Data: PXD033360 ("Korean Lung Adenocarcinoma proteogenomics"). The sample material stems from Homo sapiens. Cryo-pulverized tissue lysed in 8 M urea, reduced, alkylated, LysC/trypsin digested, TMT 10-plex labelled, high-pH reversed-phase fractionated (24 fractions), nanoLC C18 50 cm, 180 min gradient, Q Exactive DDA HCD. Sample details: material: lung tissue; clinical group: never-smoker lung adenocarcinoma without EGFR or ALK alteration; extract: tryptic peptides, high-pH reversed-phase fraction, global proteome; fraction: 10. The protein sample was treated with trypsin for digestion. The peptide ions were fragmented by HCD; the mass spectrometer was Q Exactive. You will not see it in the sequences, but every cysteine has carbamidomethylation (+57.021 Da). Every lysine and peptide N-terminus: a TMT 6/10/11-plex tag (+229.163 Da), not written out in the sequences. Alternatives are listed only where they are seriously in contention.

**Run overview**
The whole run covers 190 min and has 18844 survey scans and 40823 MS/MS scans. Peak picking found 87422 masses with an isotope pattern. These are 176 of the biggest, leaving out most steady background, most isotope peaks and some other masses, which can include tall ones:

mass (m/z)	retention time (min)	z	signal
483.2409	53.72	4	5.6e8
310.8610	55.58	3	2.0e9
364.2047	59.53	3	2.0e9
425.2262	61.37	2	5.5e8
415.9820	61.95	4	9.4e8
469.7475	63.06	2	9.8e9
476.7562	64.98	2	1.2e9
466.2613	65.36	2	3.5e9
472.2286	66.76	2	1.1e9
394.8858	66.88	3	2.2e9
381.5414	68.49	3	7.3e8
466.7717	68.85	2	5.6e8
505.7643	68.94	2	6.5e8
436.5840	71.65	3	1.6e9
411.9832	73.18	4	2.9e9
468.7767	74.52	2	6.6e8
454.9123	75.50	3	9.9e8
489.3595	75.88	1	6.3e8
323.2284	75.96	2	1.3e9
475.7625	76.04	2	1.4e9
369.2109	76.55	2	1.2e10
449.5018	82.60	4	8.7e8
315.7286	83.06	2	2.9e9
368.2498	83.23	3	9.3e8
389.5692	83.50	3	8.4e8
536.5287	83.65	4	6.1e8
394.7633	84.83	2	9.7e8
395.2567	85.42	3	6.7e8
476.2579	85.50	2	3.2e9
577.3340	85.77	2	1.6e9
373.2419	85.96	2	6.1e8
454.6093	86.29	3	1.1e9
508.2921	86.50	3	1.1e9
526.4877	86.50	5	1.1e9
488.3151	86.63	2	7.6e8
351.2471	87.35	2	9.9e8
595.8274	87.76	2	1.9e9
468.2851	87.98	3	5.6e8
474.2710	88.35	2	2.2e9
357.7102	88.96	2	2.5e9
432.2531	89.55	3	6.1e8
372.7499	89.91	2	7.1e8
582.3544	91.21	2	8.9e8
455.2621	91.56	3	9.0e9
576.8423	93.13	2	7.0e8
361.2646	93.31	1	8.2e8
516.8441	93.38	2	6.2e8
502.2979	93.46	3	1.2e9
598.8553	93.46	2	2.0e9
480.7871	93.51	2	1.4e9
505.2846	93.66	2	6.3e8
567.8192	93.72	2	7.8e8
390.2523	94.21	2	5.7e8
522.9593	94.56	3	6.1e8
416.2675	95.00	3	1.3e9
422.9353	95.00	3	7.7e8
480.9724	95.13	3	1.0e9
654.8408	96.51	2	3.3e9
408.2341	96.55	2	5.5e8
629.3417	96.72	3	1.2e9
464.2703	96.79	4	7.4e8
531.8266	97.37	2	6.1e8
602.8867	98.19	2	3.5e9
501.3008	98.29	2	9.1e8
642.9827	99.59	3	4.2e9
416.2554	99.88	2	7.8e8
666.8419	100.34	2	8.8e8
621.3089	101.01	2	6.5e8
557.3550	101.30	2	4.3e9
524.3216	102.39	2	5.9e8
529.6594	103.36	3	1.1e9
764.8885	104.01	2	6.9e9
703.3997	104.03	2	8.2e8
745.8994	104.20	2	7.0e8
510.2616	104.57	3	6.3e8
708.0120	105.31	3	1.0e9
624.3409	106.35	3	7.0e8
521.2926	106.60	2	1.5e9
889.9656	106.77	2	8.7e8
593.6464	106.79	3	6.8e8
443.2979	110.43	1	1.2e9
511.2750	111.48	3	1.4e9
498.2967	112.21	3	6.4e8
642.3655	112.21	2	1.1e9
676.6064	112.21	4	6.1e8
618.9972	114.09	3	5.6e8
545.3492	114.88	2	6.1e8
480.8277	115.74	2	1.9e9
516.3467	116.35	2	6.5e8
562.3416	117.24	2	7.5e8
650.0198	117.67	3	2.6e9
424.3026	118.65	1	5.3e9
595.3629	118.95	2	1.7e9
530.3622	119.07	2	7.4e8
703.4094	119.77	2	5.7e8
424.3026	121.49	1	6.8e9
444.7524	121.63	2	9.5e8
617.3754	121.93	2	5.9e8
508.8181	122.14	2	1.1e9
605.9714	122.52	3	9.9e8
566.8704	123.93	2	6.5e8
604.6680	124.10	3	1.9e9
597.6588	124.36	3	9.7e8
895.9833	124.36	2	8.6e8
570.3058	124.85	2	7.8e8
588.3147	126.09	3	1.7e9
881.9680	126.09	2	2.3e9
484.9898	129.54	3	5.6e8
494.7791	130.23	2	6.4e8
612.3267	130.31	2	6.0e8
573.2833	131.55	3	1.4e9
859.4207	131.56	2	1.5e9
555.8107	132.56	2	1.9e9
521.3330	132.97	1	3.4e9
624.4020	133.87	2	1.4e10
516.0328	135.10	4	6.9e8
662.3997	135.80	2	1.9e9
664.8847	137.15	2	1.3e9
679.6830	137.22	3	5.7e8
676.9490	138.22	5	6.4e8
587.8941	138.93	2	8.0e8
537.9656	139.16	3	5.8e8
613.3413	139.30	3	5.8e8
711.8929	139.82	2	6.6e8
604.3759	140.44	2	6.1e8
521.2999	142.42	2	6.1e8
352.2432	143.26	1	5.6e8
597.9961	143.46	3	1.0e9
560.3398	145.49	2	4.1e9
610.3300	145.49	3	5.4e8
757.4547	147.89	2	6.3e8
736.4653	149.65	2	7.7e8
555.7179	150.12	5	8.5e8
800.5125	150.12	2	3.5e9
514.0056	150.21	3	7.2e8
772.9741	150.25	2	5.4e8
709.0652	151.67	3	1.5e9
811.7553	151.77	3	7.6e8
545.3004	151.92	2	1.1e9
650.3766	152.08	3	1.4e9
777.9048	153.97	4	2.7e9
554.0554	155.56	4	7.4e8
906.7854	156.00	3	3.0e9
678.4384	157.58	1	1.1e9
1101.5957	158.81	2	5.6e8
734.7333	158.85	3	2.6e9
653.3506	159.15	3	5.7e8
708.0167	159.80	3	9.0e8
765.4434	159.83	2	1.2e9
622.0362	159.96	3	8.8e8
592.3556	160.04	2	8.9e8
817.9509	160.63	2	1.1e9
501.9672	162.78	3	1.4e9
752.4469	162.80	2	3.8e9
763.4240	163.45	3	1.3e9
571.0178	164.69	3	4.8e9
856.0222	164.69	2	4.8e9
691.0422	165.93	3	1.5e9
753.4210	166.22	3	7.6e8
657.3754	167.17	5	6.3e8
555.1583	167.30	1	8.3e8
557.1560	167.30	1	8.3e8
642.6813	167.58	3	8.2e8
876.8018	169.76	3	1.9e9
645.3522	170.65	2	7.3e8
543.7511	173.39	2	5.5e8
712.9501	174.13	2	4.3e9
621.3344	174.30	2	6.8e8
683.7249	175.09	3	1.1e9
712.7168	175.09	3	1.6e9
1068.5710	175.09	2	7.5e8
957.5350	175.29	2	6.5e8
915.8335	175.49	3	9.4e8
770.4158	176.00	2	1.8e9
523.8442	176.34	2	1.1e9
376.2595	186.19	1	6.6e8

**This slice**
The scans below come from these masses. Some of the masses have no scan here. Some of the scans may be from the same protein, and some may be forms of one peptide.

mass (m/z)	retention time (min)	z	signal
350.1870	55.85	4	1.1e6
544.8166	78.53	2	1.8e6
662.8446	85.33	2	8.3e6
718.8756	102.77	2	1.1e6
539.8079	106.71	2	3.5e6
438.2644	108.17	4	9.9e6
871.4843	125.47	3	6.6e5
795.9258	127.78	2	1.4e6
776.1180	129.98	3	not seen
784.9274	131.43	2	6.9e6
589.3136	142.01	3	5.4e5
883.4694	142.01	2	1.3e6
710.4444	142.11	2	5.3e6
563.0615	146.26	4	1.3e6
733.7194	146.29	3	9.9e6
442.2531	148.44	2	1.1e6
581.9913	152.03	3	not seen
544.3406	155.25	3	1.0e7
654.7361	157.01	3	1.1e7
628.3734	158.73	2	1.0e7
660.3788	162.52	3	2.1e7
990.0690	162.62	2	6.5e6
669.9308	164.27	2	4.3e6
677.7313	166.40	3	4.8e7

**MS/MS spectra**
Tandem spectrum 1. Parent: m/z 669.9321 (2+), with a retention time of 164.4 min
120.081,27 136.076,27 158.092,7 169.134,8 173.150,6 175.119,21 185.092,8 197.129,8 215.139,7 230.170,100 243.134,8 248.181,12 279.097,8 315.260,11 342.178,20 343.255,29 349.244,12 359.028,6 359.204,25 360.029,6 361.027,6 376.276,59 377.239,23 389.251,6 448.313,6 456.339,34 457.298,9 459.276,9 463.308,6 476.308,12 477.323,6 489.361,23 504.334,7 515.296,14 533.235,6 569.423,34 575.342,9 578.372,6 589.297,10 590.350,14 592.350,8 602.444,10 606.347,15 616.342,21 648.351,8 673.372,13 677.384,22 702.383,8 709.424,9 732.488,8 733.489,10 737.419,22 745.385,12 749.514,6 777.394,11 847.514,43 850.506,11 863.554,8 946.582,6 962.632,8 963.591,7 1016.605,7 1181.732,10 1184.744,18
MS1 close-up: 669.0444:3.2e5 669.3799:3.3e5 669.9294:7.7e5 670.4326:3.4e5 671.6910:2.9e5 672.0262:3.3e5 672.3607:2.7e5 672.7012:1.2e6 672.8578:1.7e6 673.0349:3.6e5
Best match: FVNFILK (prob. 99%)
Source protein: Single Ig IL-1-related receptor (SIGIRR, Q6IA17)
Fragment annotation: immonium F at 120.081 | cleaved tag at 230.170 | a_1 at 349.244 | y_1 at 376.276 | b_1 at 377.239 | a_2 at 448.313 | b_2 at 476.308 | y_2 at 489.361 | b_3 at 590.350 | y_3 at 602.444 | a_4 at 709.424 | y_4-17 at 732.488 | b_4 at 737.419 | y_4 at 749.514 | b_5 at 850.506 | y_5 at 863.554 | y_6 at 962.632 | b_6 at 963.591

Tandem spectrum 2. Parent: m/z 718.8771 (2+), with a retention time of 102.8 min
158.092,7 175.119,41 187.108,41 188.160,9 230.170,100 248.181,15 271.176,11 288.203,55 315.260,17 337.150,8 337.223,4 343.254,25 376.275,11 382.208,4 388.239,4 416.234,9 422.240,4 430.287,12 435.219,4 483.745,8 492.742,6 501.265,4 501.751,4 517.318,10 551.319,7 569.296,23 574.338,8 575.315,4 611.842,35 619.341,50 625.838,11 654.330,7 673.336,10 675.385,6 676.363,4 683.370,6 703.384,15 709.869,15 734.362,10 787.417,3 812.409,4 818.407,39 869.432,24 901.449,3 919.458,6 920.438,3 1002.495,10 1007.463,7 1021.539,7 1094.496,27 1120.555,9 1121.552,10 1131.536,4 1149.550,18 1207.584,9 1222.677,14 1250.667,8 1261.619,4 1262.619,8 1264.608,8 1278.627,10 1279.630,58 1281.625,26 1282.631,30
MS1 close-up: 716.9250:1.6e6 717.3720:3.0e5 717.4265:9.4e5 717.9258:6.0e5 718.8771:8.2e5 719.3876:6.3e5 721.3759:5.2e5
Best match: LSSGEDTTELR (prob. 99%)
Source protein: RNA-binding protein 27 (RBM27, Q9P2N5)
Fragment annotation: y_1-17 at 158.092 | y_1 at 175.119 | cleaved tag at 230.170 | y_2-17 at 271.176 | y_2 at 288.203 | a_1 at 315.260 | b_1 at 343.254 | b_2 at 430.287 | y_4-17 at 501.265 | b_3 at 517.318 | b_4 at 574.338 | y_5 at 619.341 | a_5 at 675.385 | b_5 at 703.384 | parent-18^2 at 709.869 | y_6 at 734.362 | b_6 at 818.407 | b_7-18 at 901.449 | b_7 at 919.458 | y_8 at 920.438 | b_8-18 at 1002.495 | y_9 at 1007.463 | y_10 at 1094.496 | a_9 at 1121.552 | b_9-18 at 1131.536 | b_9 at 1149.550 | b_10 at 1262.619

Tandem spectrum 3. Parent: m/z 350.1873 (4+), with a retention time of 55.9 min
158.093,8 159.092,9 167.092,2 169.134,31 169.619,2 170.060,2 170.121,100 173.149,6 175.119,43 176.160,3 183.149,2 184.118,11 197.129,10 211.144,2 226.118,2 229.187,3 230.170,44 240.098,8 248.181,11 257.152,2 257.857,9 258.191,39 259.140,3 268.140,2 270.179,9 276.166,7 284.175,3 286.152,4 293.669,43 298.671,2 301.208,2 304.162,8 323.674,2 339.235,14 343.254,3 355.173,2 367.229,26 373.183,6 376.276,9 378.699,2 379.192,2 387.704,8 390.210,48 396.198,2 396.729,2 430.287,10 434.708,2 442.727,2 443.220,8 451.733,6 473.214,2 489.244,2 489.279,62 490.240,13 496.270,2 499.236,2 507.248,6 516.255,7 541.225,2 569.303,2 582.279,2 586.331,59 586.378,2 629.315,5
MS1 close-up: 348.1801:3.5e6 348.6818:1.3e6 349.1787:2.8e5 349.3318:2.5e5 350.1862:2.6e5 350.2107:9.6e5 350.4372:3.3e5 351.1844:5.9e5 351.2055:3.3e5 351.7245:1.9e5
Best match: HEQQRWER (prob. 99%)
Source protein: Rho guanine nucleotide exchange factor 18 (ARHGEF18, Q6ZSZ5)
Fragment annotation: y_1-17 at 158.093 | immonium W at 159.092 | y_1 at 175.119 | b_1^2 at 184.118 | cleaved tag at 230.170 | y_2-18 at 286.152 | y_2 at 304.162 | y_4^2 at 323.674 | a_1 at 339.235 | b_1 at 367.229 | y_5-18^2 at 378.699 | y_5-17^2 at 379.192 | y_5^2 at 387.704 | y_6-18^2 at 442.727 | y_6-17^2 at 443.220 | y_6^2 at 451.733 | y_3-17 at 473.214 | y_3 at 490.240 | b_2 at 496.270 | y_7-18^2 at 507.248 | y_7^2 at 516.255 | y_4-17 at 629.315

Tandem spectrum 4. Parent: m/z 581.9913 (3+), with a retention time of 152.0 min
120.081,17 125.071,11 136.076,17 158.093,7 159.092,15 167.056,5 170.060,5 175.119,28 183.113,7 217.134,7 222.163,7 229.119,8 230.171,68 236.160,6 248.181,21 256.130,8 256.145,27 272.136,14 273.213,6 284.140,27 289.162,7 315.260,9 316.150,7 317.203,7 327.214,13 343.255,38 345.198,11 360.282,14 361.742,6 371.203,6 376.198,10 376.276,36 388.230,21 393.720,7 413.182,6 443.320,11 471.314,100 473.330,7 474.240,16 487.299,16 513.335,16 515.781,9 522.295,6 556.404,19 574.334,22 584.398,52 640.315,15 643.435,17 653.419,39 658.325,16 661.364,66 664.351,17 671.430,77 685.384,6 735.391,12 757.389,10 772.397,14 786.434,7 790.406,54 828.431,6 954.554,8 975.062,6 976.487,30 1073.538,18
Best match: LQLSPWESSVVNR (prob. 99%)
Source protein: Ensconsin (MAP7, Q14244)
Fragment annotation: y_1-17 at 158.093 | immonium W at 159.092 | y_1 at 175.119 | cleaved tag at 230.171 | int PW-28 at 256.145 | y_2-17 at 272.136 | int PW at 284.140 | y_2 at 289.162 | a_1 at 315.260 | b_1 at 343.255 | y_3-17 at 371.203 | y_3 at 388.230 | int PWE at 413.182 | a_2 at 443.320 | b_2 at 471.314 | y_4 at 487.299 | a_3 at 556.404 | y_5 at 574.334 | b_3 at 584.398 | a_4 at 643.435 | b_4-18 at 653.419 | y_6 at 661.364 | b_4 at 671.430 | y_7-18 at 772.397 | y_7 at 790.406 | b_6 at 954.554 | y_8 at 976.487 | y_9 at 1073.538

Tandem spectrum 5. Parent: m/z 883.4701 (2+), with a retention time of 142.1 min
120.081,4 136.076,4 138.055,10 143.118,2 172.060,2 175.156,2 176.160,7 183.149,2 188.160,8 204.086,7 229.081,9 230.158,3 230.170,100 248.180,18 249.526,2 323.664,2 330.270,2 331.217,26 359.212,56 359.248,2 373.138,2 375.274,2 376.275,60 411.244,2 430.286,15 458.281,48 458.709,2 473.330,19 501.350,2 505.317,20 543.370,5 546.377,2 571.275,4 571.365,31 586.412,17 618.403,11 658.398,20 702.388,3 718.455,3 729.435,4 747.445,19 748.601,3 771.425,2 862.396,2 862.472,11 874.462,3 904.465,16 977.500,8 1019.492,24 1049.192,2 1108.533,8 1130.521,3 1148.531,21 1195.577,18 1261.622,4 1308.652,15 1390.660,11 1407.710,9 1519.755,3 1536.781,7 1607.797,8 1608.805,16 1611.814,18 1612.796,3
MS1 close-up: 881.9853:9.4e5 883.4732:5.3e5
Best match: EVLSMDDEIQ(+0.98)K (prob. 99%)
Source protein: Glutamine--fructose-6-phosphate aminotransferase [isomerizing] 1 (GFPT1, Q06210)
Fragment annotation: cleaved tag at 230.170 | a_1 at 331.217 | b_1 at 359.212 | y_1-17 at 359.248 | y_1 at 376.275 | a_2 at 430.286 | b_2 at 458.281 | y_2 at 505.317 | a_3 at 543.370 | b_3 at 571.365 | y_3 at 618.403 | b_4 at 658.398 | y_4-18 at 729.435 | y_4 at 747.445 | b_5-18 at 771.425 | y_5 at 862.472 | parent-18^2 at 874.462 | b_6 at 904.465 | y_6 at 977.500 | b_7 at 1019.492 | y_7 at 1108.533 | b_8-18 at 1130.521 | b_8 at 1148.531 | y_8 at 1195.577 | b_9 at 1261.622 | y_9 at 1308.652 | b_10 at 1390.660

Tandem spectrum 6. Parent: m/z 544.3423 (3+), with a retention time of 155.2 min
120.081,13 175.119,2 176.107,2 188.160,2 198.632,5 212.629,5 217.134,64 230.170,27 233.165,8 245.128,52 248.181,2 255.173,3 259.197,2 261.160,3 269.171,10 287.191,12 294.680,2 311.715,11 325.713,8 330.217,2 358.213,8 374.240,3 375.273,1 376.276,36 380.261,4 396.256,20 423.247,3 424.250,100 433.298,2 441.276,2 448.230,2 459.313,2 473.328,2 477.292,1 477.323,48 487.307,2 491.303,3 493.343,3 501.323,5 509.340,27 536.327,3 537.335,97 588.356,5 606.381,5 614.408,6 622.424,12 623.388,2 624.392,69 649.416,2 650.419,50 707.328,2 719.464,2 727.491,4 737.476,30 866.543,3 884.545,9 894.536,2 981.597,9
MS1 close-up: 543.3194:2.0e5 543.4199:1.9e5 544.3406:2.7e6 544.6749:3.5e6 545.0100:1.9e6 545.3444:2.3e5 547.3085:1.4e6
Best match: GHLIPFIFTK (prob. 99%)
Source protein: Tryptophan--tRNA ligase, cytoplasmic (WARS1, P23381)
Fragment annotation: immonium F at 120.081 | b_2^2 at 212.629 | int PF-28 at 217.134 | cleaved tag at 230.170 | int FI-28 at 233.165 | int PF at 245.128 | a_1 at 259.197 | int FI at 261.160 | b_3^2 at 269.171 | b_1 at 287.191 | b_4^2 at 325.713 | int IPF at 358.213 | b_5^2 at 374.240 | y_1 at 376.276 | a_2 at 396.256 | b_2 at 424.250 | y_2-18 at 459.313 | y_2 at 477.323 | y_6^2 at 491.303 | a_3 at 509.340 | b_3 at 537.335 | y_3-18 at 606.381 | a_4 at 622.424 | y_3 at 624.392 | b_4 at 650.419 | y_4-18 at 719.464 | y_4 at 737.476 | a_6 at 866.543 | y_5 at 884.545 | b_6 at 894.536 | y_6 at 981.597

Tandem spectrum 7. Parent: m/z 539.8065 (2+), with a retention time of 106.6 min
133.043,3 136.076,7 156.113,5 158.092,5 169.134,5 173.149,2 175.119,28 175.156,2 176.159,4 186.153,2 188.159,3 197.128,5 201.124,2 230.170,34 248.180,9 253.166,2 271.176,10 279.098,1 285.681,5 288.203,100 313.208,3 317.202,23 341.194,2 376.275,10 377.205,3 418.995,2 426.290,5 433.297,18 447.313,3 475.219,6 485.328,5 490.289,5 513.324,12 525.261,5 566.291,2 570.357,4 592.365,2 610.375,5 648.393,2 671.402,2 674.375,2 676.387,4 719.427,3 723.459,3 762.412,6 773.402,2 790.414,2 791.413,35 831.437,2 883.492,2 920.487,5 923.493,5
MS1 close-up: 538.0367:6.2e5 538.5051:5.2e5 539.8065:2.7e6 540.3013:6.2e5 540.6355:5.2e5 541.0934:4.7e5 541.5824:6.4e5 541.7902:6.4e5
Best match: SPVYDIR (prob. 95%)
Source protein: RING finger protein unkempt homolog (UNK, Q9C0B0)
Fragment annotation: immonium Y at 136.076 | y_1-17 at 158.092 | int PV-28 at 169.134 | y_1 at 175.119 | int PV at 197.128 | cleaved tag at 230.170 | y_2-17 at 271.176 | int YD at 279.098 | y_2 at 288.203 | b_1 at 317.202 | int PVYD at 475.219 | a_3 at 485.328 | b_3 at 513.324 | y_4 at 566.291 | a_4 at 648.393 | b_4 at 676.387 | y_6 at 762.412 | b_5-18 at 773.402 | b_5 at 791.413
Apparently also in the isolation window: M(+15.99)IPSLCTHGK, charge 3, m/z 539.97; its peaks: y_1 at 376.275 | y_2 at 433.297 | b_2 at 490.289 | y_3 at 570.357 | y_4 at 671.402 | b_4 at 674.375 | y_5 at 831.437

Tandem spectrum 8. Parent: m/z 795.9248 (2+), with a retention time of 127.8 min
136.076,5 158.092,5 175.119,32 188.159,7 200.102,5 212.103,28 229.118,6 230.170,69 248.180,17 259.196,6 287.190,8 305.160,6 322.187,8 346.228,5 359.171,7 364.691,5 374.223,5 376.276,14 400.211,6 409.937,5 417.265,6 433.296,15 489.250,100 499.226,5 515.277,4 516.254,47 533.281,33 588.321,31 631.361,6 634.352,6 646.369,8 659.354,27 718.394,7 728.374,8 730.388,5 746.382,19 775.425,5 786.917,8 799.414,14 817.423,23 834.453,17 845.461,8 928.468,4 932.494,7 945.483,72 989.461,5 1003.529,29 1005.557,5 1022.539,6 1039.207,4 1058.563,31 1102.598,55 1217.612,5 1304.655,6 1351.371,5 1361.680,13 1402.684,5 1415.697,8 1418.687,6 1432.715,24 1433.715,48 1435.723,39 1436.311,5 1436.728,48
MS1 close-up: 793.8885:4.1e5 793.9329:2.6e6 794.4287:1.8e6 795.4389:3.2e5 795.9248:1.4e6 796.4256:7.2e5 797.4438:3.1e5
Best match: GSDVASAQLPNFR (prob. 99%)
Source protein: 28S rRNA (uridine-N(3))-methyltransferase (SPOUT1, Q5T280)
Fragment annotation: y_1-17 at 158.092 | y_1 at 175.119 | int AQ at 200.102 | int PN at 212.103 | cleaved tag at 230.170 | a_1 at 259.196 | b_1 at 287.190 | y_2-17 at 305.160 | y_2 at 322.187 | a_2 at 346.228 | int PNF at 359.171 | b_2 at 374.223 | b_3 at 489.250 | y_4-17 at 516.254 | y_4 at 533.281 | b_4 at 588.321 | a_5 at 631.361 | y_5 at 646.369 | b_5 at 659.354 | a_6 at 718.394 | b_6-18 at 728.374 | b_6 at 746.382 | parent-18^2 at 786.917 | b_7-18 at 799.414 | b_7 at 817.423 | y_7 at 845.461 | y_8 at 932.494 | b_8 at 945.483 | y_9 at 1003.529 | b_9 at 1058.563 | y_10 at 1102.598 | y_12 at 1304.655

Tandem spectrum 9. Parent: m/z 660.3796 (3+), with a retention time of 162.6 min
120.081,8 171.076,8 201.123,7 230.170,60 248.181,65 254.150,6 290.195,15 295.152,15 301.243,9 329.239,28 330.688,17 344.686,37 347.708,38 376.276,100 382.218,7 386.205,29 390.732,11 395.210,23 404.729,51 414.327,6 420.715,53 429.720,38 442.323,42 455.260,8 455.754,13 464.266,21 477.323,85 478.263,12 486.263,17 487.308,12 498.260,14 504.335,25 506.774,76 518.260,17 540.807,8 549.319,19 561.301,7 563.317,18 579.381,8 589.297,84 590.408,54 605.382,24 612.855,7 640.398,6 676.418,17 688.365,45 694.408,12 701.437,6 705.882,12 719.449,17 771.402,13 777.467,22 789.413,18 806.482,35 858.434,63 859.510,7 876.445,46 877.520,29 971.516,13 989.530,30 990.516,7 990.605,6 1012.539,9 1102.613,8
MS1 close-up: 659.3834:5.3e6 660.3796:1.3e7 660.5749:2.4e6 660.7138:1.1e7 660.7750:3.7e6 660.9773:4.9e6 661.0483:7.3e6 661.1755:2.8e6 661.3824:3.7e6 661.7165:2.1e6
Best match: AGCAVTSLLASELTK (prob. 99%)
Source protein: Protein diaphanous homolog 1 (DIAPH1, O60610)
Fragment annotation: int VT at 201.123 | cleaved tag at 230.170 | y_1 at 376.276 | y_2 at 477.323 | b_3 at 518.260 | a_4 at 561.301 | b_4 at 589.297 | y_3 at 590.408 | b_5 at 688.365 | y_4-18 at 701.437 | y_4 at 719.449 | b_6-18 at 771.402 | b_6 at 789.413 | y_5 at 806.482 | b_7-18 at 858.434 | y_6-18 at 859.510 | b_7 at 876.445 | y_6 at 877.520 | b_8-18 at 971.516 | b_8 at 989.530 | y_7 at 990.605 | b_9 at 1102.613

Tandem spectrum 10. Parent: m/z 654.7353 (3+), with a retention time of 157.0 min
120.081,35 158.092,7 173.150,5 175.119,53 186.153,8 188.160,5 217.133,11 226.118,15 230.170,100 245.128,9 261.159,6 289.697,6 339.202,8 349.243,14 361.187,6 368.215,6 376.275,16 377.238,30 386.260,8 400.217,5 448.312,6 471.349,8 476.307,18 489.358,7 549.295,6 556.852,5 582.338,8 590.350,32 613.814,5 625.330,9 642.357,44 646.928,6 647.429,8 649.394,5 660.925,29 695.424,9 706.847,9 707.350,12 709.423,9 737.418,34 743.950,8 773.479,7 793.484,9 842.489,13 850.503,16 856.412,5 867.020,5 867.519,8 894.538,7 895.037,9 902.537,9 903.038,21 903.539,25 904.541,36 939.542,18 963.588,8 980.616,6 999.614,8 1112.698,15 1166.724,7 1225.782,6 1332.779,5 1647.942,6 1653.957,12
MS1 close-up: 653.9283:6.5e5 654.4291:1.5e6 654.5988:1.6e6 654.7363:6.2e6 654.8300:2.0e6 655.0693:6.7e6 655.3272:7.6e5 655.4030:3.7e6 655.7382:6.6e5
Against scan 1, the neutral mass is about 623.33 Da heavier. Recurring here: that scan's b_1, b_2, b_3, b_4, b_5 and b_6. Shifted by that mass: that scan's y_1 to 999.614 (y_6 here), y_2 to 1112.698 (y_7 here), y_3 to 1225.782 (y_8 here).
Best match: FVNFILKPQLER (prob. 99%)
Source protein: Single Ig IL-1-related receptor (SIGIRR, Q6IA17)
Fragment annotation: immonium F at 120.081 | y_1-17 at 158.092 | y_1 at 175.119 | int PQ at 226.118 | cleaved tag at 230.170 | int FI at 261.159 | int PQL at 339.202 | a_1 at 349.243 | int VNF at 361.187 | b_1 at 377.238 | y_3-17 at 400.217 | a_2 at 448.312 | int LK at 471.349 | b_2 at 476.307 | y_7^2 at 556.852 | b_3 at 590.350 | y_5-17 at 625.330 | y_5 at 642.357 | b_7^2 at 660.925 | a_4 at 709.423 | b_4 at 737.418 | y_10^2 at 743.950 | b_9^2 at 773.479 | y_11^2 at 793.484 | b_5 at 850.503 | b_11^2 at 894.538 | b_11^2 M+1 at 895.037 | b_6 at 963.588 | y_6 at 999.614 | y_7 at 1112.698 | y_8 at 1225.782

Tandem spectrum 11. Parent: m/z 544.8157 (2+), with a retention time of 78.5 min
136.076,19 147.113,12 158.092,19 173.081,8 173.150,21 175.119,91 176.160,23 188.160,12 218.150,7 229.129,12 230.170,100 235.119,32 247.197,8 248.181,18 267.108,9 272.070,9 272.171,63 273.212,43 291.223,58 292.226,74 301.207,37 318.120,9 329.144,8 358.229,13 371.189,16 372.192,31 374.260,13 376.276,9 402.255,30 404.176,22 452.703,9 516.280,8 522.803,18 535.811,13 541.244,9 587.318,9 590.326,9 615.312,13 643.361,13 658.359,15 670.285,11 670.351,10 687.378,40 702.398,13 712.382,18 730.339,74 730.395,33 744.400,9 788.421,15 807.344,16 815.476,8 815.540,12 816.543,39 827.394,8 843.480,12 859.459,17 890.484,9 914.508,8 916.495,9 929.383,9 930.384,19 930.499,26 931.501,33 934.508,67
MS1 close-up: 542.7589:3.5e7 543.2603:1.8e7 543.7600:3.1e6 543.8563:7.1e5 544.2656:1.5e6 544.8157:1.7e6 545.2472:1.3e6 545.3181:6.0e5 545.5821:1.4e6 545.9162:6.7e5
Best match: ATPSGSLAR (prob. 99%)
Source protein: Coronin-1B (CORO1B, Q9BR76)
Fragment annotation: y_1-17 at 158.092 | y_1 at 175.119 | y_2-17 at 229.129 | cleaved tag at 230.170 | a_1 at 273.212 | b_1 at 301.207 | int PSGS at 329.144 | a_2 at 374.260 | b_2 at 402.255 | parent-18^2 at 535.811 | y_6 at 590.326 | b_5 at 643.361 | y_7-17 at 670.351 | y_7 at 687.378 | a_6 at 702.398 | b_6-18 at 712.382 | b_6 at 730.395 | y_8 at 788.421 | b_7 at 843.480 | b_8 at 914.508

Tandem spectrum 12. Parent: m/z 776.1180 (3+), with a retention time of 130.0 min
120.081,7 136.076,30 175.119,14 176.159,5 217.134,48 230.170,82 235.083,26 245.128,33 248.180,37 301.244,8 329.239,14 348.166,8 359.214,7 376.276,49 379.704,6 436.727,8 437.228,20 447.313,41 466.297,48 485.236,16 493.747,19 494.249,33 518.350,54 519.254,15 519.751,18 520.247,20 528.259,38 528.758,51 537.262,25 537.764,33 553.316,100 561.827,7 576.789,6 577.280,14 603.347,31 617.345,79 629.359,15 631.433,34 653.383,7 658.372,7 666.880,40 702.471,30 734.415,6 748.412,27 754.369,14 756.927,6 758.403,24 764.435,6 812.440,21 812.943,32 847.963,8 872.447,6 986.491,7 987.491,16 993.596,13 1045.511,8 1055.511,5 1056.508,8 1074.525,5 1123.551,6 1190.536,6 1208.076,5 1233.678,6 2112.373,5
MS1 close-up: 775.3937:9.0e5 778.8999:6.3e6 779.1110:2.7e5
Best match: KNSTTDQVYQAIAAK isolated at M+1 (prob. 99%)
Source protein: Sorting nexin-27 (SNX27, Q96L92)
Fragment annotation: immonium Y at 136.076 | cleaved tag at 230.170 | y_1 at 376.276 | y_2 at 447.313 | y_3 at 518.350 | int QVYQ at 519.254 | b_6^2 at 553.316 | b_7^2 at 617.345 | y_4 at 631.433 | b_8-17^2 at 658.372 | b_8^2 at 666.880 | y_5 at 702.471 | b_9^2 at 748.412 | b_10^2 at 812.440 | y_13^2 at 812.943 | b_11^2 at 847.963 | y_7 at 993.596 | b_7 at 1233.678

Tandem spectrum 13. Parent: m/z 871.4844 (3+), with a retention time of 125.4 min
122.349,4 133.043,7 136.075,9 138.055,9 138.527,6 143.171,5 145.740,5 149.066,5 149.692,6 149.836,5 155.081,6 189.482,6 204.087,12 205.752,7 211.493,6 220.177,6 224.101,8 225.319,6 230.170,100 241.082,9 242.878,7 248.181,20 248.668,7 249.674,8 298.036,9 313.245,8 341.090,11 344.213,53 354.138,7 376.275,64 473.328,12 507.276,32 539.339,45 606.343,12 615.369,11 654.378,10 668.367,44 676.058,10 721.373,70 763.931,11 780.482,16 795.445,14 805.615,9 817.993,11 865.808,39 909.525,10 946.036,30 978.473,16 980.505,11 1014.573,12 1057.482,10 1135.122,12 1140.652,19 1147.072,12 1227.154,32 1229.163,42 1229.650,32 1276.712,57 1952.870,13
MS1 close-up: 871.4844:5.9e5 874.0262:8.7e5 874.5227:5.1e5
Best match: NYVDGAEKPGVNEQLYK isolated at M+1 (prob. 99%)
Source protein: Dedicator of cytokinesis protein 1 (DOCK1, Q14185)
Fragment annotation: immonium Y at 136.075 | int PG at 155.081 | cleaved tag at 230.170 | b_1 at 344.213 | y_1 at 376.275 | b_2 at 507.276 | y_2 at 539.339 | b_3 at 606.343 | int GAEK at 615.369 | b_8^2 at 668.367 | b_4 at 721.373 | y_4 at 780.482 | y_5 at 909.525 | y_13^2 at 946.036 | b_7 at 978.473 | b_14^2 at 980.505 | y_9 at 1276.712

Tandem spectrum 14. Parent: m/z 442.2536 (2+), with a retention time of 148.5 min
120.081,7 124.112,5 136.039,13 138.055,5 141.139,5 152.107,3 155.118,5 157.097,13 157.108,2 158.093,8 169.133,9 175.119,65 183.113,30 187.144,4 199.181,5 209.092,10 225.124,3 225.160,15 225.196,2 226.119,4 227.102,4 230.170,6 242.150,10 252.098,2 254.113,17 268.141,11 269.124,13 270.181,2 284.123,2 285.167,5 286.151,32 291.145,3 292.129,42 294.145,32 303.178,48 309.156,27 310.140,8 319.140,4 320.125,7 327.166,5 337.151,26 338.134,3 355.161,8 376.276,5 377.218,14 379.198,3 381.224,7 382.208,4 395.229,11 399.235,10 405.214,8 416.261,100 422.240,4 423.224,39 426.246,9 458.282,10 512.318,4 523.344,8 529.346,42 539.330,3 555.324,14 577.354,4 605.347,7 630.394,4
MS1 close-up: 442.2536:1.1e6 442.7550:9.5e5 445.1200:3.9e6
Best match: not identified

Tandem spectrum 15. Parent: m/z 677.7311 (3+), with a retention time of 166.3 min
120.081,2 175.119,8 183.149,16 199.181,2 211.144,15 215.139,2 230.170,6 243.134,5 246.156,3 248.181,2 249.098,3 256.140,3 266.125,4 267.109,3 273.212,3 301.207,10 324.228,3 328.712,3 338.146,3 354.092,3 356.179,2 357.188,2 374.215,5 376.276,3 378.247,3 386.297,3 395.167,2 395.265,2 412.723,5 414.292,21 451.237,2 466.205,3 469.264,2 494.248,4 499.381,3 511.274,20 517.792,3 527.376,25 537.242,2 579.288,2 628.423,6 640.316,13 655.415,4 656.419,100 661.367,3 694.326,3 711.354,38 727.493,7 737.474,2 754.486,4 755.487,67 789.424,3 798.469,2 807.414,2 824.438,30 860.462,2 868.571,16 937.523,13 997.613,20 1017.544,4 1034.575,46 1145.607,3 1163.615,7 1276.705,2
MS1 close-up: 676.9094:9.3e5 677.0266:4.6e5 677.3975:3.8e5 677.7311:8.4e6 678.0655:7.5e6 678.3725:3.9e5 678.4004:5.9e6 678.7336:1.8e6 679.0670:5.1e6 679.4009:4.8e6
Best match: ALIEVLQ(+0.98)PLIAEHQAR (prob. 99%)
Source protein: Tryptophan--tRNA ligase, cytoplasmic (WARS1, P23381)
Fragment annotation: y_1 at 175.119 | int PL-28 at 183.149 | int PL at 211.144 | int IE-28 at 215.139 | cleaved tag at 230.170 | int IE at 243.134 | y_2 at 246.156 | int EH-18 at 249.098 | y_4^2 at 256.140 | int HQ at 266.125 | int EH at 267.109 | a_1 at 273.212 | b_1 at 301.207 | int PLI at 324.228 | int AEH at 338.146 | y_6^2 at 356.179 | y_3-17 at 357.188 | y_3 at 374.215 | a_2 at 386.297 | int EHQ at 395.167 | int PLIA at 395.265 | y_7^2 at 412.723 | b_2 at 414.292 | int AEHQ at 466.205 | y_8^2 at 469.264 | y_4-17 at 494.248 | a_3 at 499.381 | y_4 at 511.274 | y_9^2 at 517.792 | b_3 at 527.376 | a_4 at 628.423 | y_5 at 640.316 | b_4 at 656.419 | int PLIAEH at 661.367 | y_6-17 at 694.326 | y_6 at 711.354 | a_5 at 727.493 | b_5-18 at 737.474 | b_5 at 755.487 | y_7-17 at 807.414 | y_7 at 824.438 | b_6 at 868.571 | y_8 at 937.523 | b_7 at 997.613 | y_9-17 at 1017.544 | y_9 at 1034.575 | y_10-18 at 1145.607 | y_10 at 1163.615 | y_11 at 1276.705

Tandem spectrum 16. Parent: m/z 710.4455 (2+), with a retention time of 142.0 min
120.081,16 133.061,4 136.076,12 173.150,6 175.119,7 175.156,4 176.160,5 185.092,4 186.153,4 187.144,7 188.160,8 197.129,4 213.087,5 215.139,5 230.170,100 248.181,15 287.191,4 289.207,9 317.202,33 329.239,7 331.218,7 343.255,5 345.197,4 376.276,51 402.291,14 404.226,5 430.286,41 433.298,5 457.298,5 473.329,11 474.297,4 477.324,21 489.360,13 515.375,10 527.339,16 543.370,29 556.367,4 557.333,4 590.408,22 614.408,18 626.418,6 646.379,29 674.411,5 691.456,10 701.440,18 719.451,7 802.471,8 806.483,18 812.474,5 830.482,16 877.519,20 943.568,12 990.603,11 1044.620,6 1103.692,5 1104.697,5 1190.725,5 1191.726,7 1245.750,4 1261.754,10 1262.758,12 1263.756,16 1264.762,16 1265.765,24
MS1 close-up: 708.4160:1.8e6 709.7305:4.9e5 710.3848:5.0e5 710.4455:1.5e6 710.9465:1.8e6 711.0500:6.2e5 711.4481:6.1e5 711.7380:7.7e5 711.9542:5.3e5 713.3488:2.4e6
Relative to scan 9, this peptide measures about 559.24 Da lighter. Recurring here: scan 9's y_1, y_2, y_3, y_4, y_5, y_6 and y_7. Shifted by that mass: that scan's b_7 to 317.202 (b_1 here), b_8 to 430.286 (b_2 here), b_9 to 543.370 (b_3 here).
Best match: SLLASELTK (prob. 99%)
Source protein: Protein diaphanous homolog 1 (DIAPH1, O60610)
Fragment annotation: int LT-28 at 187.144 | int LT-18 at 197.129 | int LT at 215.139 | cleaved tag at 230.170 | a_1 at 289.207 | b_1 at 317.202 | y_1 at 376.276 | a_2 at 402.291 | b_2 at 430.286 | y_2 at 477.324 | a_3 at 515.375 | b_3 at 543.370 | y_3 at 590.408 | b_4 at 614.408 | b_5 at 701.440 | y_4 at 719.451 | y_5 at 806.483 | b_6-18 at 812.474 | b_6 at 830.482 | y_6 at 877.519 | b_7 at 943.568 | y_7 at 990.603 | b_8 at 1044.620 | y_8 at 1103.692 | y_8 M+1 at 1104.697

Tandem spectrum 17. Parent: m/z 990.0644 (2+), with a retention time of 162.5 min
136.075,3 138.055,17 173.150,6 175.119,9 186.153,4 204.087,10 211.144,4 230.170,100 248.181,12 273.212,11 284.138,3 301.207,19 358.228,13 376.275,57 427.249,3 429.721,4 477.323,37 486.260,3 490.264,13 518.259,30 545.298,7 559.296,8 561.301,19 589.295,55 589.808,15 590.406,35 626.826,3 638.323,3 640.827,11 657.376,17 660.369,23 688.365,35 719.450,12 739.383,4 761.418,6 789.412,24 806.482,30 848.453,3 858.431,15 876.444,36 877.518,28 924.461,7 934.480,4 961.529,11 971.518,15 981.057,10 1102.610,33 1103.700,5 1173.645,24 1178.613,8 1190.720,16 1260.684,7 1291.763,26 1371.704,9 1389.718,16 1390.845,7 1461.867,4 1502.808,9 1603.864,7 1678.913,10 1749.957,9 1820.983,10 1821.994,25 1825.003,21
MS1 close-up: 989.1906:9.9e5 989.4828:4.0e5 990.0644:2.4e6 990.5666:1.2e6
Same neutral mass as scan 9, at another charge and at about the same time. Shared peaks include that scan's b_7, b_9, y_1, y_2, y_3, y_4, y_5 and y_6.
Best match: AGCAVTSLLASELTK (prob. 99%)
Source protein: Protein diaphanous homolog 1 (DIAPH1, O60610)
Fragment annotation: cleaved tag at 230.170 | a_1 at 273.212 | b_1 at 301.207 | b_2 at 358.228 | y_1 at 376.275 | y_2 at 477.323 | a_3 at 490.264 | b_3 at 518.259 | a_4 at 561.301 | b_4 at 589.295 | y_3 at 590.406 | a_5 at 660.369 | b_5 at 688.365 | y_4 at 719.450 | a_6 at 761.418 | b_6 at 789.412 | y_5 at 806.482 | a_7 at 848.453 | b_7-18 at 858.431 | b_7 at 876.444 | y_6 at 877.518 | b_8-18 at 971.518 | parent-18^2 at 981.057 | b_9 at 1102.610 | b_10 at 1173.645 | y_9 at 1190.720 | b_11 at 1260.684 | y_10 at 1291.763 | b_12-18 at 1371.704 | b_12 at 1389.718 | y_11 at 1390.845 | y_12 at 1461.867 | b_13 at 1502.808 | b_14 at 1603.864 | y_14 at 1678.913

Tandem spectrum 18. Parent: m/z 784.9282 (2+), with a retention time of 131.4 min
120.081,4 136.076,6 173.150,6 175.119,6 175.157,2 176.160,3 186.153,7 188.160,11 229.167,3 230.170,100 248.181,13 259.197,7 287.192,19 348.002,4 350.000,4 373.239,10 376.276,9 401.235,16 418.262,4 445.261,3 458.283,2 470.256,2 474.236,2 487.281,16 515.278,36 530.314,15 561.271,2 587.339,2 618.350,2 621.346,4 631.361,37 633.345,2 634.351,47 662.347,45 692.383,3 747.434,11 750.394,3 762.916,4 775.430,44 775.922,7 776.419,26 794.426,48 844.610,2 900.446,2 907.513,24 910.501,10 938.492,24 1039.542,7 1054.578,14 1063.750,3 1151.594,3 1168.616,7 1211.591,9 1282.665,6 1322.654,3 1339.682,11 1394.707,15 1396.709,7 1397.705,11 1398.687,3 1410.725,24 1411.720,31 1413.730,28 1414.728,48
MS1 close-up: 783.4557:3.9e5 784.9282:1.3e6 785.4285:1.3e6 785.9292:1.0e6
Best match: GNNFLYTN(-17.03)GK (prob. 75%)
Source protein: WD repeat-containing protein 1 (WDR1, O75083), if the peptide is right
Fragment annotation: immonium F at 120.081 | immonium Y at 136.076 | cleaved tag at 230.170 | a_1 at 259.197 | b_1 at 287.192 | a_2 at 373.239 | y_1 at 376.276 | b_2 at 401.235 | a_3 at 487.281 | b_3 at 515.278 | y_3 at 530.314 | y_4 at 631.361 | a_4 at 634.351 | b_4 at 662.347 | a_5 at 747.434 | b_5 at 775.430 | parent-18^2 at 775.922 | parent-17^2 at 776.419 | y_5 at 794.426 | y_6 at 907.513 | a_6 at 910.501 | b_6 at 938.492 | b_7 at 1039.542 | y_7 at 1054.578 | y_8-17 at 1151.594 | y_8 at 1168.616 | y_9 at 1282.665

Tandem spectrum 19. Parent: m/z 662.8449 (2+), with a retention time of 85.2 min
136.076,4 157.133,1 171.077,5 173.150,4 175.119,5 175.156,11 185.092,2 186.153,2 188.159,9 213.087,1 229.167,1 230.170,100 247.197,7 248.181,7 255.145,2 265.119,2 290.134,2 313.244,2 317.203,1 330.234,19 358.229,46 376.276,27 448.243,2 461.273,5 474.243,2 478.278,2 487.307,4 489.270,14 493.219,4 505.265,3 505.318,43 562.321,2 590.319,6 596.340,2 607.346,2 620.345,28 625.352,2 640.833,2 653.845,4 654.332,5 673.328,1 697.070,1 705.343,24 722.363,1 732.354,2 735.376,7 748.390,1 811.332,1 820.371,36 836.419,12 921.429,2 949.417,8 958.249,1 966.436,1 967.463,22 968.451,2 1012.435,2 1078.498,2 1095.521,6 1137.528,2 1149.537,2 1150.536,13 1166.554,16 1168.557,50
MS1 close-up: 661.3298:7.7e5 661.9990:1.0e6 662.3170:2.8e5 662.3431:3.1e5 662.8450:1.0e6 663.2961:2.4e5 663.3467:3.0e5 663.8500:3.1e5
Best match: QMTDDEK (prob. 99%)
Source protein: Tryptophan--tRNA ligase, cytoplasmic (WARS1, P23381)
Fragment annotation: cleaved tag at 230.170 | a_1 at 330.234 | b_1 at 358.229 | y_1 at 376.276 | a_2 at 461.273 | y_2-18 at 487.307 | b_2 at 489.270 | y_2 at 505.318 | a_3 at 562.321 | b_3 at 590.319 | y_3 at 620.345 | parent-18^2 at 653.845 | parent-17^2 at 654.332 | b_4 at 705.343 | y_4 at 735.376 | b_5 at 820.371 | y_5 at 836.419 | b_6 at 949.417 | y_6 at 967.463

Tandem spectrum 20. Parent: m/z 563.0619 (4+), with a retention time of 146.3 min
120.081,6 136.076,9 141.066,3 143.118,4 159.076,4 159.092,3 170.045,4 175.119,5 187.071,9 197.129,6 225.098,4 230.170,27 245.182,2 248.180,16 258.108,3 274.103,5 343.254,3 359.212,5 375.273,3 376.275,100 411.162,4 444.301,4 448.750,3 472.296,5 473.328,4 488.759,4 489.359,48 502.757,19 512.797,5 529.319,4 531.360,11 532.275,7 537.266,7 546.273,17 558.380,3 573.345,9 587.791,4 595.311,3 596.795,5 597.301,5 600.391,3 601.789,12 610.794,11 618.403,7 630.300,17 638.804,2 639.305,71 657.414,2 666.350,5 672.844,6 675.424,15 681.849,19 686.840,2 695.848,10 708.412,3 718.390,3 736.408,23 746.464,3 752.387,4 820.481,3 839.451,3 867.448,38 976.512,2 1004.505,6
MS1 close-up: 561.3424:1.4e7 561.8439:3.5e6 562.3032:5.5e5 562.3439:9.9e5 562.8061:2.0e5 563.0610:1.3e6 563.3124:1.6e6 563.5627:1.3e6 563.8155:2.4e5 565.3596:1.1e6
Best match: EITYMHSEGILAGELK (prob. 99%)
Source protein: Glutamine--fructose-6-phosphate aminotransferase [isomerizing] 1 (GFPT1, Q06210) (or a close relative)
Fragment annotation: immonium Y at 136.076 | int EG-28 at 159.076 | int EG at 187.071 | int HS at 225.098 | cleaved tag at 230.170 | y_2^2 at 245.182 | int AGE at 258.108 | int SEG at 274.103 | b_1 at 359.212 | y_1 at 376.275 | int HSEG at 411.162 | a_2 at 444.301 | b_2 at 472.296 | y_2 at 489.359 | b_6^2 at 502.757 | b_7-18^2 at 537.266 | b_7^2 at 546.273 | b_3 at 573.345 | y_3-18 at 600.391 | b_8-18^2 at 601.789 | b_8^2 at 610.794 | y_3 at 618.403 | b_9-18^2 at 630.300 | b_9^2 at 639.305 | y_4-18 at 657.414 | y_4 at 675.424 | b_10-18^2 at 686.840 | b_10^2 at 695.848 | a_4 at 708.412 | b_4-18 at 718.390 | b_4 at 736.408 | y_5 at 746.464 | b_11^2 at 752.387 | a_5 at 839.451 | b_5 at 867.448 | a_6 at 976.512 | b_6 at 1004.505

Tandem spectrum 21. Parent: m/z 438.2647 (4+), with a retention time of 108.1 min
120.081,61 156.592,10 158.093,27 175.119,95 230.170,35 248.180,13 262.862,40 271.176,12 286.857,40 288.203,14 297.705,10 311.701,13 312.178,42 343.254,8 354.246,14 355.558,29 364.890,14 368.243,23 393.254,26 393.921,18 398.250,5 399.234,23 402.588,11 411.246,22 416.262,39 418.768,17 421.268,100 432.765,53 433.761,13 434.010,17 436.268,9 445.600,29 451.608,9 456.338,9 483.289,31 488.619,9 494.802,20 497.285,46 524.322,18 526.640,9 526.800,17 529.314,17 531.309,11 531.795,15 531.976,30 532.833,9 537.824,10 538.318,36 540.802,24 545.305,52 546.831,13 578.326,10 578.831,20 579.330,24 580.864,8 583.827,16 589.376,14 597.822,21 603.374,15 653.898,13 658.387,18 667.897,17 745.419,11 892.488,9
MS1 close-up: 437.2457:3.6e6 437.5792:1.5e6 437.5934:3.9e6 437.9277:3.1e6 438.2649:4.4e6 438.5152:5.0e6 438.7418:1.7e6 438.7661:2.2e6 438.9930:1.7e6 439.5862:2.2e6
Best match: KRDFSLEQLR (prob. 99%)
Source protein: Membrane-associated progesterone receptor component 2 (PGRMC2, O15173)
Fragment annotation: immonium F at 120.081 | y_1-17 at 158.093 | y_1 at 175.119 | cleaved tag at 230.170 | y_2-17 at 271.176 | b_3^3 at 286.857 | y_2 at 288.203 | b_5^3 at 364.890 | y_3-18 at 398.250 | y_3-17 at 399.234 | b_6^3 at 402.588 | y_3 at 416.262 | b_3-17^2 at 421.268 | parent-18^4 at 433.761 | parent-17^4 at 434.010 | b_7^3 at 445.600 | b_4-17^2 at 494.802 | b_5-18^2 at 537.824 | b_5-17^2 at 538.318 | y_4 at 545.305 | b_5^2 at 546.831 | b_6^2 at 603.374 | y_5 at 658.387 | b_7^2 at 667.897 | y_6 at 745.419 | y_7 at 892.488

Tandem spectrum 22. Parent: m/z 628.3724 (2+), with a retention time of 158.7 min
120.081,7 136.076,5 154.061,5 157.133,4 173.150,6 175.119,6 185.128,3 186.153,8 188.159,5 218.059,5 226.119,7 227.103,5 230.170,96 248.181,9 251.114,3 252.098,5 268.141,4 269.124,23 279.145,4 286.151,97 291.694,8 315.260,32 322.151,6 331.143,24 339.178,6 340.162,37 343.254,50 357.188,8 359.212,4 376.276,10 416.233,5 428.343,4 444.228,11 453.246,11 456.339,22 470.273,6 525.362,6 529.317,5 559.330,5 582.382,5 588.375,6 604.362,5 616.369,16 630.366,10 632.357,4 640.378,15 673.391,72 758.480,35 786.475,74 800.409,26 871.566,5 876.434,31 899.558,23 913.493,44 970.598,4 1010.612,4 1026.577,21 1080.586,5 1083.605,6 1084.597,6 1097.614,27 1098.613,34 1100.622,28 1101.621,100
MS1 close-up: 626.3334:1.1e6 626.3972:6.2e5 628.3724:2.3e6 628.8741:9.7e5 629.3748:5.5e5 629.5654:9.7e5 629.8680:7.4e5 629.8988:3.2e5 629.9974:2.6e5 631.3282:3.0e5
Best match: LLCGLLAE(-18.01)R (prob. 90%)
Source protein: Macrophage migration inhibitory factor (MIF, P14174)
Fragment annotation: int LA-28 at 157.133 | y_1 at 175.119 | int LA at 185.128 | int CG at 218.059 | cleaved tag at 230.170 | y_2-18 at 268.141 | y_2-17 at 269.124 | y_2 at 286.151 | a_1 at 315.260 | int LCG at 331.143 | y_3-18 at 339.178 | y_3-17 at 340.162 | b_1 at 343.254 | y_3 at 357.188 | a_2 at 428.343 | int LCGL at 444.228 | y_4-17 at 453.246 | b_2 at 456.339 | y_4 at 470.273 | a_3 at 588.375 | b_3 at 616.369 | y_6 at 640.378 | b_4 at 673.391 | a_5 at 758.480 | b_5 at 786.475 | y_7 at 800.409 | a_6 at 871.566 | b_6 at 899.558 | y_8 at 913.493 | b_7 at 970.598

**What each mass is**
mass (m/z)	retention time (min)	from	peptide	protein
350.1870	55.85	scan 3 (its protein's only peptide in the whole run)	HEQQRWER	ARHGEF18 (rests on one peptide)
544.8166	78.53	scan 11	ATPSGSLAR	CORO1B
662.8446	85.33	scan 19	QMTDDEK	WARS1
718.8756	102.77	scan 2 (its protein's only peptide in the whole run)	LSSGEDTTELR	RBM27 (rests on one peptide)
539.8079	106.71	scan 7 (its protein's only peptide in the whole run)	SPVYDIR	UNK (rests on one peptide)
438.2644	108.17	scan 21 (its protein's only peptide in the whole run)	KRDFSLEQLR	PGRMC2 (rests on one peptide)
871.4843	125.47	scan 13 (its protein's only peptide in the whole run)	NYVDGAEKPGVNEQLYK isolated at M+1	DOCK1 (rests on one peptide)
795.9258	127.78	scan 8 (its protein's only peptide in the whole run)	GSDVASAQLPNFR	SPOUT1 (rests on one peptide)
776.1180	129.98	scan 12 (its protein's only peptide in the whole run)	KNSTTDQVYQAIAAK isolated at M+1	SNX27 (rests on one peptide)
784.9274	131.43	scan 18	GNNFLYTN(-17.03)GK (uncertain)	WDR1, if the peptide is right
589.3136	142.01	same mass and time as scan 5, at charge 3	EVLSMDDEIQ(+0.98)K	GFPT1
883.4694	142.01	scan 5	EVLSMDDEIQ(+0.98)K	GFPT1
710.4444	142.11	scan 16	SLLASELTK	DIAPH1
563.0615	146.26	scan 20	EITYMHSEGILAGELK	GFPT1 (or a close relative)
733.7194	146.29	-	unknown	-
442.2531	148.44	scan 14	unknown	-
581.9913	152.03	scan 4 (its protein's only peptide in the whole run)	LQLSPWESSVVNR	MAP7 (rests on one peptide)
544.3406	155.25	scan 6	GHLIPFIFTK	WARS1
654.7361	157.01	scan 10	FVNFILKPQLER	SIGIRR
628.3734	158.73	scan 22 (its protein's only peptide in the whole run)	LLCGLLAE(-18.01)R	MIF (rests on one peptide)
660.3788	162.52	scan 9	AGCAVTSLLASELTK	DIAPH1
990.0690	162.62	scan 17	AGCAVTSLLASELTK	DIAPH1
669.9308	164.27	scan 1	FVNFILK	SIGIRR
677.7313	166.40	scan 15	ALIEVLQ(+0.98)PLIAEHQAR	WARS1

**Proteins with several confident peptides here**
- Scans 1 and 10: 2 peptides of Single Ig IL-1-related receptor (SIGIRR, Q6IA17). These scans cover residues 180-191 of its 410 residues.
- Scans 5 and 20: 2 peptides of Glutamine--fructose-6-phosphate aminotransferase [isomerizing] 1 (GFPT1, Q06210). These scans cover residues 537-547 and 579-594 of its 699 residues. 1 of the peptides could also come from a close relative.
- Scans 6, 15 and 19: 3 peptides of Tryptophan--tRNA ligase, cytoplasmic (WARS1, P23381). These scans cover residues 172-181, 194-200 and 433-448 of its 471 residues.
- Scans 9, 16 and 17: 2 peptides of Protein diaphanous homolog 1 (DIAPH1, O60610). These scans cover residues 1225-1239 of its 1272 residues.